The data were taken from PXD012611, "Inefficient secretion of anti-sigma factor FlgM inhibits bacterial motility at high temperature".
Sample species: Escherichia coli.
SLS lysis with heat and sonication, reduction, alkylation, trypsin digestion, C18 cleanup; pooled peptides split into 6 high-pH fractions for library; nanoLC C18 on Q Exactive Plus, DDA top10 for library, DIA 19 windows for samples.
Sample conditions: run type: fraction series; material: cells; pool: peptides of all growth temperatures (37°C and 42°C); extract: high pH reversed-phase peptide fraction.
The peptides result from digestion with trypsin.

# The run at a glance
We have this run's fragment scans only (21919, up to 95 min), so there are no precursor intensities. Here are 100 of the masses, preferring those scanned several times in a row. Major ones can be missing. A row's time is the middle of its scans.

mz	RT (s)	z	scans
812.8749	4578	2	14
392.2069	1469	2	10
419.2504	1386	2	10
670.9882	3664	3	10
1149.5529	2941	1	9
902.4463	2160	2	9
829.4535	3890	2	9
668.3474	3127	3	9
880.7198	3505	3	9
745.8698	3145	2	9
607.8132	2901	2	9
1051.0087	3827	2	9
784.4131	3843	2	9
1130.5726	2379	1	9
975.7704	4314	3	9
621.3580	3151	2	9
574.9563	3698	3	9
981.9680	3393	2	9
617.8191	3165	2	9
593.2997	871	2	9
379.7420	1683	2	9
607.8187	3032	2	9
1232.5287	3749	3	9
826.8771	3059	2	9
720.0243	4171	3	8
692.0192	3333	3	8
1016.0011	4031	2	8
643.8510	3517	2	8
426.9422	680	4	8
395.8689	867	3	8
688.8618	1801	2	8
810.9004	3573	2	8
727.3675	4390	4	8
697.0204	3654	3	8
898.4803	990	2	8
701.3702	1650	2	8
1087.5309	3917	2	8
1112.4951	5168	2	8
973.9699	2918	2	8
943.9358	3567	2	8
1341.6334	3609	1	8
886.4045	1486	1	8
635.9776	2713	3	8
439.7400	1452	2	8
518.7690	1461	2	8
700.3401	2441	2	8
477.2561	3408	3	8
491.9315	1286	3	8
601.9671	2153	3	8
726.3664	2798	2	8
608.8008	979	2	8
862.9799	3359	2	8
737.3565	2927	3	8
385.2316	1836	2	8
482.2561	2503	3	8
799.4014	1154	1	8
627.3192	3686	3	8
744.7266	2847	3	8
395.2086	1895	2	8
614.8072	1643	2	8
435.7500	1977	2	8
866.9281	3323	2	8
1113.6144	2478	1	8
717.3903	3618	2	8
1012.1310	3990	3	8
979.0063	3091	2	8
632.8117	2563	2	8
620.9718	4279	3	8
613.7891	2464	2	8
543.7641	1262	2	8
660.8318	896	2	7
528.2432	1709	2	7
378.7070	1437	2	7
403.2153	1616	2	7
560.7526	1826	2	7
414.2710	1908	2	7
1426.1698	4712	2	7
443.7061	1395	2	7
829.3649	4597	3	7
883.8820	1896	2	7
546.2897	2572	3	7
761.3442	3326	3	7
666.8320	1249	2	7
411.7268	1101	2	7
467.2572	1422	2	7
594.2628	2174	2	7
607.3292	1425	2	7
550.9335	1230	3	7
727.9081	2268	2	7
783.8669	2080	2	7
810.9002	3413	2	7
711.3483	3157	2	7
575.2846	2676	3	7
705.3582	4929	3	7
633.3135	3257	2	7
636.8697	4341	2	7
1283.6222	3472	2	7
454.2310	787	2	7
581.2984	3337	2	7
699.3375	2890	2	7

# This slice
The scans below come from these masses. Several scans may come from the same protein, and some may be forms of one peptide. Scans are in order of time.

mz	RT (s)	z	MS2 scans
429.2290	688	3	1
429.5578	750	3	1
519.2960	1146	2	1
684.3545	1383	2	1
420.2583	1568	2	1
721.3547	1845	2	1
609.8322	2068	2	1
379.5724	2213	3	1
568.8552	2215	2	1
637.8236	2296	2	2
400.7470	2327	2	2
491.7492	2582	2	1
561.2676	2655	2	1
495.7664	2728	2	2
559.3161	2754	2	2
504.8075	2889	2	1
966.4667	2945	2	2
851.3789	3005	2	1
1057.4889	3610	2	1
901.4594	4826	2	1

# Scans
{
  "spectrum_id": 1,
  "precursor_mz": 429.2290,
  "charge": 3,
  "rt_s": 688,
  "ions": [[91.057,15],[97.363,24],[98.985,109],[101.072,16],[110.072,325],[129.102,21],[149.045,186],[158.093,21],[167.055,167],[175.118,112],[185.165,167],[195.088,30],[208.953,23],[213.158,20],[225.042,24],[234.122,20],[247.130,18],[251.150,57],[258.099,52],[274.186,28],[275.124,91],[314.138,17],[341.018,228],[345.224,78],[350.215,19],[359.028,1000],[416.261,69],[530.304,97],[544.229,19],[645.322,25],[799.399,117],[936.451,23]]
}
Interpretation: VLHHGPDNAAVR
Match confidence: confident
Other candidates: none found
Peak labels:
110.072,imm. H
158.093,y1-NH3
175.118,y1
185.165,a2
213.158,b2
274.186,y2
345.224,y3
350.215,b3
416.261,y4
530.304,y5
645.322,y6
799.399,y8
936.451,y9

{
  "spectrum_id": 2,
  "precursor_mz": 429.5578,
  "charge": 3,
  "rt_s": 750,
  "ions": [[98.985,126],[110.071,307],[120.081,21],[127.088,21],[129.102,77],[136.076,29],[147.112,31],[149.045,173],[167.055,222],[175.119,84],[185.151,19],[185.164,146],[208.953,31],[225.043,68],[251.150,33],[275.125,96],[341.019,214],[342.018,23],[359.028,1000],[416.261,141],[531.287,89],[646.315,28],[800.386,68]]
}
Relative to scan 1, the neutral mass is about 0.99 Da heavier. Recurring here: that scan's y1 and y4. Shifted by that mass: that scan's y5 to 531.287, y6 to 646.315, y8 to 800.386.
Interpretation: VLHHGPDN[Deamidated]AAVR
Match confidence: probable
Other candidates: none found
Peak labels:
110.071,imm. H
175.119,y1
185.164,a2
416.261,y4
531.287,y5
646.315,y6
800.386,y8

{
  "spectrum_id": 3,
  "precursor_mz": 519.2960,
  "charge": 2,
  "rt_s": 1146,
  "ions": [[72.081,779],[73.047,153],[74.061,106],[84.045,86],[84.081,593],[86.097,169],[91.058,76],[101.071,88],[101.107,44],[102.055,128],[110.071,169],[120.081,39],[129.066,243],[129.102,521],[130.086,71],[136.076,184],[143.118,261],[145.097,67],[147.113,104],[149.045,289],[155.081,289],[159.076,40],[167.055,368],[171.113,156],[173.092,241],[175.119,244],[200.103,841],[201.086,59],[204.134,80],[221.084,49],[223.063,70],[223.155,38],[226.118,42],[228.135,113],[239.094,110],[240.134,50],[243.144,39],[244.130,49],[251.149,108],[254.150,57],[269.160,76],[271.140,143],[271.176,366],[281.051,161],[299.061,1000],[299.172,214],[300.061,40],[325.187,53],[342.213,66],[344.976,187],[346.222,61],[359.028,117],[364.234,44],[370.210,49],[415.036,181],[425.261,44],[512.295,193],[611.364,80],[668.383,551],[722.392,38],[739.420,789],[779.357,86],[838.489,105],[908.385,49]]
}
Interpretation: AGAVAGVSHLR
Match confidence: confident
Other candidates: none found
Peak labels:
72.081,imm. V
86.097,imm. L/I
101.071,a2
110.071,imm. H
129.066,b2
143.118,int(AV-CO)
171.113,int(AV)
175.119,y1
200.103,b3
223.155,int(HL-CO)
226.118,int(GVS-H2O)
228.135,int(GAV)
244.130,int(GVS)
251.149,int(HL)
271.176,y2-NH3
299.172,b4
342.213,a5
370.210,b5
425.261,y3
512.295,y4
611.364,y5
668.383,y6
722.392,y7-NH3
739.420,y7
838.489,y8

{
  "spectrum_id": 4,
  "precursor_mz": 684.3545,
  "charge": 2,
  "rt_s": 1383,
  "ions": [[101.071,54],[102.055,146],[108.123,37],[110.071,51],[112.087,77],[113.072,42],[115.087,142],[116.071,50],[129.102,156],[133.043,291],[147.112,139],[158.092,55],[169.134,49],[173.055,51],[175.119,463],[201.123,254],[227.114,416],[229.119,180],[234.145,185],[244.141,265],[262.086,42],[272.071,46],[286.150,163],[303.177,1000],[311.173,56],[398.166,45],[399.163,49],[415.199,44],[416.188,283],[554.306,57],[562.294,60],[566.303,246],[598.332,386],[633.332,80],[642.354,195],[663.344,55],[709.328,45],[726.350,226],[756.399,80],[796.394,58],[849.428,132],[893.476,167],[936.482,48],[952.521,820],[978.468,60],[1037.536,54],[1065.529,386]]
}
Interpretation: GDSRPVNPLEQR
Match confidence: confident
Other candidates: none found
Peak labels:
101.071,imm. Q
102.055,imm. E
112.087,imm. R-NH3
158.092,y1-NH3
173.055,b2
175.119,y1
244.141,int(SR)
286.150,y2-NH3
303.177,y2
311.173,int(PVN)
399.163,b4-NH3
416.188,b4
598.332,y10²⁺
642.354,y5
709.328,b7-NH3
726.350,b7
756.399,y6
936.482,b9
952.521,y8
1037.536,a10
1065.529,b10

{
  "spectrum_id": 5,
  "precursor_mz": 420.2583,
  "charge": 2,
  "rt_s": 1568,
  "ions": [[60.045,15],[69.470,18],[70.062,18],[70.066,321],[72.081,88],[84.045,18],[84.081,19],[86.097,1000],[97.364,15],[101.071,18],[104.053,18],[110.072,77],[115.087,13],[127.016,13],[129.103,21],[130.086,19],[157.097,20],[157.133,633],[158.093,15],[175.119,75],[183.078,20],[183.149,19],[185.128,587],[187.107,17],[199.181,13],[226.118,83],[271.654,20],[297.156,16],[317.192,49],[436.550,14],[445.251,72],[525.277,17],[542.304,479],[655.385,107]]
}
Interpretation: AILPQAAR
Match confidence: confident
Other candidates: none found
Peak labels:
70.066,imm. P
84.045,imm. Q-NH3
86.097,imm. L/I
101.071,imm. Q
157.133,a2
158.093,y1-NH3
175.119,y1
185.128,b2
226.118,int(PQ)
271.654,y5²⁺
297.156,int(PQA)
317.192,y3
445.251,y4
525.277,y5-NH3
542.304,y5
655.385,y6

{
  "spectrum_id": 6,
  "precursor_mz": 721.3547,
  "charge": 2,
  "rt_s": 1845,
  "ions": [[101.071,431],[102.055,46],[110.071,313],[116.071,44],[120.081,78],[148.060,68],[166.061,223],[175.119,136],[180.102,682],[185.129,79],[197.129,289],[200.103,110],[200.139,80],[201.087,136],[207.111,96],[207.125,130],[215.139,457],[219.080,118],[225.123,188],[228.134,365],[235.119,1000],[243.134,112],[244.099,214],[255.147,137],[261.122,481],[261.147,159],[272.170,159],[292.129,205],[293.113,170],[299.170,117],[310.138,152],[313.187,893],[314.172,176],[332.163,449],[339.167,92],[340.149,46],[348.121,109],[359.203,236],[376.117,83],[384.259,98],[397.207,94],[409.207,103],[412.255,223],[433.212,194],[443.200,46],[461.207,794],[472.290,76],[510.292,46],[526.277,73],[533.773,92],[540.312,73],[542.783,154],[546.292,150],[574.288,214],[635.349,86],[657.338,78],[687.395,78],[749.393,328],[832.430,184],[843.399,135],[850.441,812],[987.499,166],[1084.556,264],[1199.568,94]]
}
Interpretation: EIDPHTNYLSPR
Match confidence: confident
Other candidates: none found
Peak labels:
102.055,a1
110.071,imm. H
175.119,y1
215.139,a2
225.123,b2-H2O
243.134,b2
255.147,y2-NH3
272.170,y2
340.149,b3-H2O
359.203,y3
472.290,y4
533.773,y9-H2O²⁺
542.783,y9²⁺
635.349,y5
749.393,y6
832.430,y7-H2O
850.441,y7
987.499,y8
1084.556,y9
1199.568,y10

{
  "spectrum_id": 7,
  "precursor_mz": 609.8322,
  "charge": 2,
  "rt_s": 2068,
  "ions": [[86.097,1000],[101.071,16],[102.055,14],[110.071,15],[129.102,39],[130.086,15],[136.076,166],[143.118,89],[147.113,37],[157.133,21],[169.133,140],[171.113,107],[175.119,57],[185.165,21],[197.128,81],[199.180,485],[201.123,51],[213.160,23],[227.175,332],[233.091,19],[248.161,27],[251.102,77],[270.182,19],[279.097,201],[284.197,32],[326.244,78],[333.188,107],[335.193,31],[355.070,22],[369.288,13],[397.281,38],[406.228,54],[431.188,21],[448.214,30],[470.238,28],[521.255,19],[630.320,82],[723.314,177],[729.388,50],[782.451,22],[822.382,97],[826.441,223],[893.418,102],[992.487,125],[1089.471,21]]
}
Interpretation: LIVAVN[Deamidated]SDASTK
Match confidence: probable
Other candidates: none found
Peak labels:
86.097,imm. L/I
129.102,y1-H2O
130.086,y1-NH3
143.118,int(VA-CO)
147.113,y1
171.113,int(VA)
185.165,int(IV-CO)
199.180,a2
213.160,int(IV)
227.175,b2
248.161,y2
270.182,int(VAV)
284.197,int(IVA)
326.244,b3
335.193,y3
369.288,a4
397.281,b4
406.228,y4
521.255,y5
723.314,y7
822.382,y8
893.418,y9
992.487,y10

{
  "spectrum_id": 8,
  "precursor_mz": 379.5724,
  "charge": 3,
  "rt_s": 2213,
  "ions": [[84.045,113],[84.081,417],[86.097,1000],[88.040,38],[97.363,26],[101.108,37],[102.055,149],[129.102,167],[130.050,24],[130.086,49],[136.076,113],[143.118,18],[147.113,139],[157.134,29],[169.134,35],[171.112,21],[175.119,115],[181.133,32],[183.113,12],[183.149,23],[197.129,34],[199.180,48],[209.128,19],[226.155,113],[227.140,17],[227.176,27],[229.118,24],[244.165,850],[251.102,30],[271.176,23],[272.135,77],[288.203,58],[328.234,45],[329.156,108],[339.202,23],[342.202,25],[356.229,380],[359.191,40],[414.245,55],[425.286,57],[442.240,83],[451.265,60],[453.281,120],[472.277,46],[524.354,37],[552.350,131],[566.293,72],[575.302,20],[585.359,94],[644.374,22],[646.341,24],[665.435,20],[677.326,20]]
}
Interpretation: KAGVPVLIDPK
Match confidence: confident
Other candidates: none found
Peak labels:
84.081,imm. K-NH3
86.097,imm. L/I
88.040,imm. D
101.108,a1
129.102,y1-H2O
130.086,y1-NH3
147.113,y1
169.134,int(VP-CO)
183.113,b2-NH3
197.129,int(VP)
199.180,int(LI-CO)
226.155,y2-H2O
227.140,y2-NH3
227.176,int(LI)
229.118,int(ID)
244.165,y2
328.234,a4
339.202,b4-NH3
342.202,int(LID)
356.229,b4
359.191,y3
425.286,a5
453.281,b5
472.277,y4
524.354,a6
552.350,b6
585.359,y5
665.435,b7
Likely co-fragmented peptide: RDGLEDYIR (3+, m/z 379.53): y1 175.119, b2 272.135, y2 288.203, b3 329.156, b4 442.240, y3 451.265, y4 566.293

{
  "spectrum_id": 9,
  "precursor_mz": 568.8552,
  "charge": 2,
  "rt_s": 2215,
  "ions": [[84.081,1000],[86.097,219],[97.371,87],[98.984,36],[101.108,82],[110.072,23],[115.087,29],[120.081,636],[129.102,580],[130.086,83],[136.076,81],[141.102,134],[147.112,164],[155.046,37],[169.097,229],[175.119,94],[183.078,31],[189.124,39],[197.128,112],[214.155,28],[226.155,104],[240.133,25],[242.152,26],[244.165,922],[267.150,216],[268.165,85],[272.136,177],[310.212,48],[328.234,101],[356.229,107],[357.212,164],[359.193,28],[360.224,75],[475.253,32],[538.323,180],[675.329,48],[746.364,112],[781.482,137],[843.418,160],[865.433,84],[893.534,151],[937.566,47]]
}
The same neutral mass as scan 8, in a different charge state and at about the same time. Recurring here: scan 8's b4, y1, y2 and y3.
Interpretation: KAGVPVLIDPK
Match confidence: confident
Other candidates: none found
Peak labels:
84.081,imm. K-NH3
86.097,imm. L/I
101.108,a1
129.102,y1-H2O
130.086,y1-NH3
147.112,y1
226.155,y2-H2O
240.133,b3-NH3
244.165,y2
268.165,b6-NH3²⁺
310.212,int(PVL)
328.234,a4
356.229,b4
359.193,y3
538.323,int(PVLID)
781.482,y7
893.534,b9
937.566,y9

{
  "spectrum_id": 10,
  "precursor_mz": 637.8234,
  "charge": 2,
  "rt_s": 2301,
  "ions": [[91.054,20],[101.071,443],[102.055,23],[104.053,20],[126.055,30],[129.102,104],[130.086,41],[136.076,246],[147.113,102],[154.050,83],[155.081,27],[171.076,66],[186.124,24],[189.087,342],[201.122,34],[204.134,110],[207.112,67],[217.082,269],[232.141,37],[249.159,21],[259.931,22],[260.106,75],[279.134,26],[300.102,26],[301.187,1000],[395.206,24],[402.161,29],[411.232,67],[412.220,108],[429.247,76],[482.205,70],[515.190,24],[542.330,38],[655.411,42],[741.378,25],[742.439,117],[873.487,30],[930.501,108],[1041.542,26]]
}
Interpretation: SEQGMSLLQPGK
Match confidence: confident
Other candidates: none found
Peak labels:
101.071,imm. Q
102.055,imm. E
104.053,imm. M
129.102,y1-H2O
130.086,y1-NH3
147.113,y1
155.081,int(PG)
186.124,y2-H2O
189.087,a2
201.122,int(SL)
204.134,y2
217.082,b2
301.187,y3
402.161,b4
411.232,y4-H2O
412.220,y4-NH3
429.247,y4
515.190,b5-H2O
542.330,y5
655.411,y6
742.439,y7
873.487,y8
930.501,y9
1041.542,y10-NH3

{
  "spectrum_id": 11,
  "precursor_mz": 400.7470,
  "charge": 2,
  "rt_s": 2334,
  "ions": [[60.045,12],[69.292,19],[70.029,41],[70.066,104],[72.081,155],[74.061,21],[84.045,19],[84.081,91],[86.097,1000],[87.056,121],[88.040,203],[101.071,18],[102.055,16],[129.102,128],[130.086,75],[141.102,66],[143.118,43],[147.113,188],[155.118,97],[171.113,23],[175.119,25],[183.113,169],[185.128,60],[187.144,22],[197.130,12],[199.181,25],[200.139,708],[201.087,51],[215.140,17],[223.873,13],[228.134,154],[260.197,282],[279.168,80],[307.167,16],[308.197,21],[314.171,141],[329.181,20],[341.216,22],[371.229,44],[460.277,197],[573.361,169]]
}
Interpretation: NLIAEIK
Match confidence: probable
Other candidates: none found
Peak labels:
84.045,imm. E-H2O
84.081,imm. K-NH3
86.097,imm. L/I
87.056,a1
102.055,imm. E
129.102,y1-H2O
130.086,y1-NH3
147.113,y1
185.128,int(IA)
200.139,a2
201.087,int(AE)
228.134,b2
260.197,y2
314.171,int(IAE)
341.216,b3
371.229,y3-H2O
460.277,y4
573.361,y5

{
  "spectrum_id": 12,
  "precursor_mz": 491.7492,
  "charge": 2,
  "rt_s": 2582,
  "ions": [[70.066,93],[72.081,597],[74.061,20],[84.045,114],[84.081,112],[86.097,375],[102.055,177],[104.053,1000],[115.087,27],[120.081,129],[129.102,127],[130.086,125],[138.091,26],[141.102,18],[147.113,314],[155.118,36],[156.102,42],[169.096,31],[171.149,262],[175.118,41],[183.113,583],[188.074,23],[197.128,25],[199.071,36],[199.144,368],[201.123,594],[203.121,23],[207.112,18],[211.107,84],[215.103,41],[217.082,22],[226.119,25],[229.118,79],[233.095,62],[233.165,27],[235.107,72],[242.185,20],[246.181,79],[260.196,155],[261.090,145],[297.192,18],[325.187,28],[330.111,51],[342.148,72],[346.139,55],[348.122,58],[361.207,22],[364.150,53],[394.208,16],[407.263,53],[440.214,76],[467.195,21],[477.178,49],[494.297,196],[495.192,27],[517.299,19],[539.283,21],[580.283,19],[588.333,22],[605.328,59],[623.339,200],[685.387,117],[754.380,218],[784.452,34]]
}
Interpretation: EVMESFIK
Match confidence: confident
Other candidates: none found
Peak labels:
72.081,imm. V
84.045,imm. E-H2O
84.081,imm. K-NH3
86.097,imm. L/I
102.055,a1
104.053,imm. M
120.081,imm. F
129.102,y1-H2O
130.086,y1-NH3
147.113,y1
199.071,int(ES-H2O)
201.123,a2
207.112,int(SF-CO)
211.107,b2-H2O
217.082,int(ES)
229.118,b2
233.095,int(ME-CO)
235.107,int(SF)
242.185,y2-H2O
260.196,y2
261.090,int(ME)
330.111,int(MES-H2O)
342.148,b3-H2O
346.139,int(ESF-H2O)
348.122,int(MES)
364.150,int(ESF)
407.263,y3
494.297,y4
495.192,int(MESF)
605.328,y5-H2O
623.339,y5
754.380,y6

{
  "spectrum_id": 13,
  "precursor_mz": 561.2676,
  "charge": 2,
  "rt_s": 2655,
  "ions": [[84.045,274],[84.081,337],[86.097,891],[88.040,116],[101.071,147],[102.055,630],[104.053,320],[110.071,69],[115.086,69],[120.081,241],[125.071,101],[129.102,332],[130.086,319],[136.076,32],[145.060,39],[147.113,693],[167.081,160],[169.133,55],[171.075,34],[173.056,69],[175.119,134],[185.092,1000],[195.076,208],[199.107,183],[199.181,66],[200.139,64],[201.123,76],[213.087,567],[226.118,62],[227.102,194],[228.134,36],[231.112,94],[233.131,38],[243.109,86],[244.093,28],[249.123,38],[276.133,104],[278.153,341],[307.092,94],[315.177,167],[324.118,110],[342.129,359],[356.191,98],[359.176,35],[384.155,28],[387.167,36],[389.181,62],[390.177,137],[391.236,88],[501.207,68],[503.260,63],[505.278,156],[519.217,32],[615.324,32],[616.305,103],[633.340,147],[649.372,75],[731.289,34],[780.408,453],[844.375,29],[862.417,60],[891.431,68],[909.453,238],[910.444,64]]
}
Interpretation: DPEFQNIMK
Match confidence: confident
Other candidates: none found
Peak labels:
84.045,imm. E-H2O
84.081,imm. K-NH3
86.097,imm. L/I
88.040,a1
101.071,imm. Q
102.055,imm. E
104.053,imm. M
120.081,imm. F
129.102,y1-H2O
130.086,y1-NH3
147.113,y1
185.092,a2
195.076,b2-H2O
199.107,int(PE-CO)
200.139,int(NI-CO)
213.087,b2
227.102,int(PE)
228.134,int(NI)
243.109,int(QN)
276.133,int(FQ)
278.153,y2
324.118,b3-H2O
342.129,b3
356.191,int(QNI)
359.176,int(NIM)
390.177,int(FQN)
391.236,y3
503.260,int(FQNI)
505.278,y4
519.217,int(EFQN)
616.305,y5-NH3
633.340,y5
731.289,b6
780.408,y6
844.375,b7
891.431,y7-H2O
909.453,y7

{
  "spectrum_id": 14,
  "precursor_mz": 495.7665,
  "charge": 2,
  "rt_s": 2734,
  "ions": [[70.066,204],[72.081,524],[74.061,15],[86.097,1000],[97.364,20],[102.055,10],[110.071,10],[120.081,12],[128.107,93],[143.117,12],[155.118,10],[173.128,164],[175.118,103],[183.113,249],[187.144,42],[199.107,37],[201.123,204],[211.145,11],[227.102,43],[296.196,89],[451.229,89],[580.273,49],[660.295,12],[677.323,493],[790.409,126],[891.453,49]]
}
Interpretation: VTLPEFER
Match confidence: confident
Other candidates: none found
Peak labels:
70.066,imm. P
72.081,imm. V
74.061,imm. T
86.097,imm. L/I
102.055,imm. E
120.081,imm. F
173.128,a2
175.118,y1
183.113,b2-H2O
199.107,int(PE-CO)
201.123,b2
211.145,int(LP)
227.102,int(PE)
296.196,b3-H2O
451.229,y3
580.273,y4
660.295,y5-NH3
677.323,y5
790.409,y6
891.453,y7

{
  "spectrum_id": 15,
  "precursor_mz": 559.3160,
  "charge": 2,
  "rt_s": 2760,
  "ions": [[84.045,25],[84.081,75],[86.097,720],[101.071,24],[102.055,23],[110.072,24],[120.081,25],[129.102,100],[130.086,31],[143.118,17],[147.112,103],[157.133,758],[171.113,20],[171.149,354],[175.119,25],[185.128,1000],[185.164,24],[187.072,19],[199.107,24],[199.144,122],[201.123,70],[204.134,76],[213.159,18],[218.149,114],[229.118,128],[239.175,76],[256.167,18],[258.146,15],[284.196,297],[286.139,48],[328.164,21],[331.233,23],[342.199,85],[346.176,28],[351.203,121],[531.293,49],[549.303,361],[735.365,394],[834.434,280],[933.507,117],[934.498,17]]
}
Interpretation: ALVVGEPTFGK
Match confidence: confident
Other candidates: none found
Peak labels:
84.045,imm. E-H2O
84.081,imm. K-NH3
86.097,imm. L/I
102.055,imm. E
120.081,imm. F
129.102,y1-H2O
130.086,y1-NH3
147.112,y1
157.133,a2
171.113,int(PT-CO)
171.149,int(VV-CO)
185.128,b2
185.164,int(LV-CO)
187.072,int(GE)
199.107,int(PT)
199.144,int(VV)
204.134,y2
213.159,int(LV)
256.167,int(VVG)
284.196,b3
286.139,int(VGE)
328.164,int(PTF-H2O)
346.176,int(PTF)
351.203,y3
531.293,y5-H2O
549.303,y5
735.365,y7
834.434,y8
933.507,y9

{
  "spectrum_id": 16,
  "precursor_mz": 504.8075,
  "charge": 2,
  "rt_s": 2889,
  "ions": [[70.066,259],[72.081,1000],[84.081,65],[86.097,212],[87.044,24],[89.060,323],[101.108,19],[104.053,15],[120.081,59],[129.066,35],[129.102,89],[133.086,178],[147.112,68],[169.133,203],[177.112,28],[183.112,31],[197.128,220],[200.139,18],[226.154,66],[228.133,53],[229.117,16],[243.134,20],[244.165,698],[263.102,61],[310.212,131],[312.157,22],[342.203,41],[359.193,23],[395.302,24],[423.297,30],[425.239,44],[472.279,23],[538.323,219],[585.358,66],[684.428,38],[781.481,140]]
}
Compared with scan 8, this peptide measures about 128.09 Da lighter. Shared peaks include that scan's y1, y2, y3, y4 and y5. Moved by the same mass: scan 8's b4 to 228.133 (b3 here).
Interpretation: AGVPVLIDPK
Match confidence: confident
Other candidates: none found
Peak labels:
70.066,imm. P
72.081,imm. V
84.081,imm. K-NH3
86.097,imm. L/I
101.108,imm. K
129.066,b2
129.102,y1-H2O
147.112,y1
169.133,int(VP-CO)
197.128,int(VP)
200.139,a3
226.154,y2-H2O
228.133,b3
229.117,int(ID)
244.165,y2
310.212,int(PVL)
342.203,int(LID)
359.193,y3
423.297,int(PVLI)
472.279,y4
538.323,int(PVLID)
585.358,y5
684.428,y6
781.481,y7

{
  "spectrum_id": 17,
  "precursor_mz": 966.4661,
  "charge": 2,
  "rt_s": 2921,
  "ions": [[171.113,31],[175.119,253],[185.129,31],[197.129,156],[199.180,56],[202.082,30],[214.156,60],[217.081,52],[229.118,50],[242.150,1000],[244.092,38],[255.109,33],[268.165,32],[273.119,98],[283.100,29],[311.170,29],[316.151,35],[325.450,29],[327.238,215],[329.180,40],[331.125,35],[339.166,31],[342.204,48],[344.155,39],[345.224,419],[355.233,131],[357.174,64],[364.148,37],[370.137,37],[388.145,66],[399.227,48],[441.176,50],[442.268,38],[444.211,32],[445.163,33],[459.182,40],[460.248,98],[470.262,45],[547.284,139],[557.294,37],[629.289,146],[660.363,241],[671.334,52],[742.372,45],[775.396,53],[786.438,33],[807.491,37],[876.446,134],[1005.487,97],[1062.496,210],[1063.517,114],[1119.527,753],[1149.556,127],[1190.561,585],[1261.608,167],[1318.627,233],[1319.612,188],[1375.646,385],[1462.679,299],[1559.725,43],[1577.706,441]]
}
Interpretation: AGLIN[Deamidated]SGGAAGGETDLSDAVR
Match confidence: confident
Other candidates: none found
Peak labels:
171.113,int(GL)
175.119,y1
202.082,int(SGG)
214.156,a3
217.081,int(TD)
229.118,int(IN[Deamidated])
242.150,b3
244.092,int(GGE)
273.119,int(SGGA)
316.151,int(IN[Deamidated]S)
327.238,a4
342.204,int(LIN[Deamidated])
345.224,y3
355.233,b4
442.268,a5
460.248,y4
470.262,b5
547.284,y5
557.294,b6
660.363,y6
671.334,b8
742.372,b9
775.396,y7
876.446,y8
1005.487,y9
1062.496,y10
1119.527,y11
1190.561,y12
1261.608,y13
1318.627,y14
1375.646,y15
1462.679,y16
1577.706,y17

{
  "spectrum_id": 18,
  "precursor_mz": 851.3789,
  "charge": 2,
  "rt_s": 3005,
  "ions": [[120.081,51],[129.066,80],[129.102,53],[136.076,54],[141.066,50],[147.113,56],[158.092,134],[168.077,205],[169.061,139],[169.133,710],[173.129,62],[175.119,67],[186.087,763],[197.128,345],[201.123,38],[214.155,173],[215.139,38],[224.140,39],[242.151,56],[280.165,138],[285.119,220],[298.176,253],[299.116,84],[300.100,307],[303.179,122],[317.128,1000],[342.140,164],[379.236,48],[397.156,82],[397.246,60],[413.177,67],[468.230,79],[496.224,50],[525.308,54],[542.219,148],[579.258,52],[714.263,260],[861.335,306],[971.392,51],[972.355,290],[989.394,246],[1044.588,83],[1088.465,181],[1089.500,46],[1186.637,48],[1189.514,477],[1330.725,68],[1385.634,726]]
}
Interpretation: QGMPVTVQFGDEAGHE
Match confidence: confident
Other candidates: none found
Peak labels:
120.081,imm. F
129.066,int(AG)
158.092,a2
168.077,b2-H2O
169.061,b2-NH3
169.133,int(PV-CO)
173.129,int(VT-CO)
186.087,b2
197.128,int(PV)
201.123,int(VT)
280.165,int(PVT-H2O)
285.119,y2
298.176,int(PVT)
299.116,b3-H2O
300.100,b3-NH3
317.128,b3
342.140,y3
397.156,b4-NH3
397.246,int(PVTV)
413.177,y4
496.224,b5-NH3
542.219,y5
714.263,y7
861.335,y8
971.392,y9-H2O
989.394,y9
1088.465,y10
1189.514,y11
1385.634,y13

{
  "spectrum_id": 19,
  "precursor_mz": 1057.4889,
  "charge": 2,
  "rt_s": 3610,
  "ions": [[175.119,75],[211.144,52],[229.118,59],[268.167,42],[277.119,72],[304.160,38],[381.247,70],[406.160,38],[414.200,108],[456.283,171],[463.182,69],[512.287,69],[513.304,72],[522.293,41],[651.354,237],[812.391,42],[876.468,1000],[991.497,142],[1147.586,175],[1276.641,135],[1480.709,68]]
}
Interpretation: LDFEEGFEGVDPQPLHER
Match confidence: probable
Other candidates: none found
Peak labels:
175.119,y1
211.144,int(PL)
229.118,b2
277.119,int(FE)
304.160,y2
406.160,int(FEE)
463.182,int(FEEG)
651.354,y5
876.468,y7
991.497,y8
1147.586,y10
1276.641,y11
1480.709,y13

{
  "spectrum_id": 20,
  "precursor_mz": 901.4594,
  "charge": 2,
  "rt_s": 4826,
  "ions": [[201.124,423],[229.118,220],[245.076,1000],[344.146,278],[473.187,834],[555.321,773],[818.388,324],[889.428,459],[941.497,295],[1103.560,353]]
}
Interpretation: DLDEIITIAGQELN[Deamidated]EK
Match confidence: likely
Other candidates: DLDEIITIAGQ[Deamidated]ELNEK (unlikely)
These differ only in where the modification sits.
Peak labels (best match):
201.124,a2
229.118,b2
245.076,int(DE)
344.146,b3
473.187,b4
818.388,y7
889.428,y8
1103.560,y10

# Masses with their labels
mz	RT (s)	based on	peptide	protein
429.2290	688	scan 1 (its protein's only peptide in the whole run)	VLHHGPDNAAVR	gluQ (rests on one peptide)
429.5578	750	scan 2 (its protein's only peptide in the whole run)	VLHHGPDN[Deamidated]AAVR	gluQ (rests on one peptide)
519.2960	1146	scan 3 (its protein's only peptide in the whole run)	AGAVAGVSHLR	iaaA (rests on one peptide)
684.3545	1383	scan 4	GDSRPVNPLEQR	hldE
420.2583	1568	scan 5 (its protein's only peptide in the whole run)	AILPQAAR	tcyL (rests on one peptide)
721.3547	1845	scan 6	EIDPHTNYLSPR	prc
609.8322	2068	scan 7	LIVAVN[Deamidated]SDASTK	hldE
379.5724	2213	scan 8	KAGVPVLIDPK	hldE
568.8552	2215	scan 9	KAGVPVLIDPK	hldE
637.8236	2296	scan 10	SEQGMSLLQPGK	hldE
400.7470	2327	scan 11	NLIAEIK	fliL
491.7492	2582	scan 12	EVMESFIK	ytfQ
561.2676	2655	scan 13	DPEFQNIMK	prc
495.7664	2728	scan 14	VTLPEFER	hldE
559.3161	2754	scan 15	ALVVGEPTFGK	prc
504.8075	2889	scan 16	AGVPVLIDPK	hldE
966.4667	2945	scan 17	AGLIN[Deamidated]SGGAAGGETDLSDAVR	fbaB
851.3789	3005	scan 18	QGMPVTVQFGDEAGHE	ybhG
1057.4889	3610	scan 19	LDFEEGFEGVDPQPLHER	hldE
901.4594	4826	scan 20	DLDEIITIAGQELN[Deamidated]EK (site uncertain)	panC

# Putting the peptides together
- Scans 4, 7, 8, 9, 10, 14, 16 and 19: 7 peptides of Bifunctional protein HldE (hldE, Q7AAQ7). These scans cover residues 3-10, 119-136, 169-179, 233-244, 370-381 and 385-396 of its 477 residues.
- Scans 6, 13 and 15: 3 peptides of Tail-specific protease (prc, P23865). These scans cover residues 221-232, 467-477 and 582-590 of its 682 residues.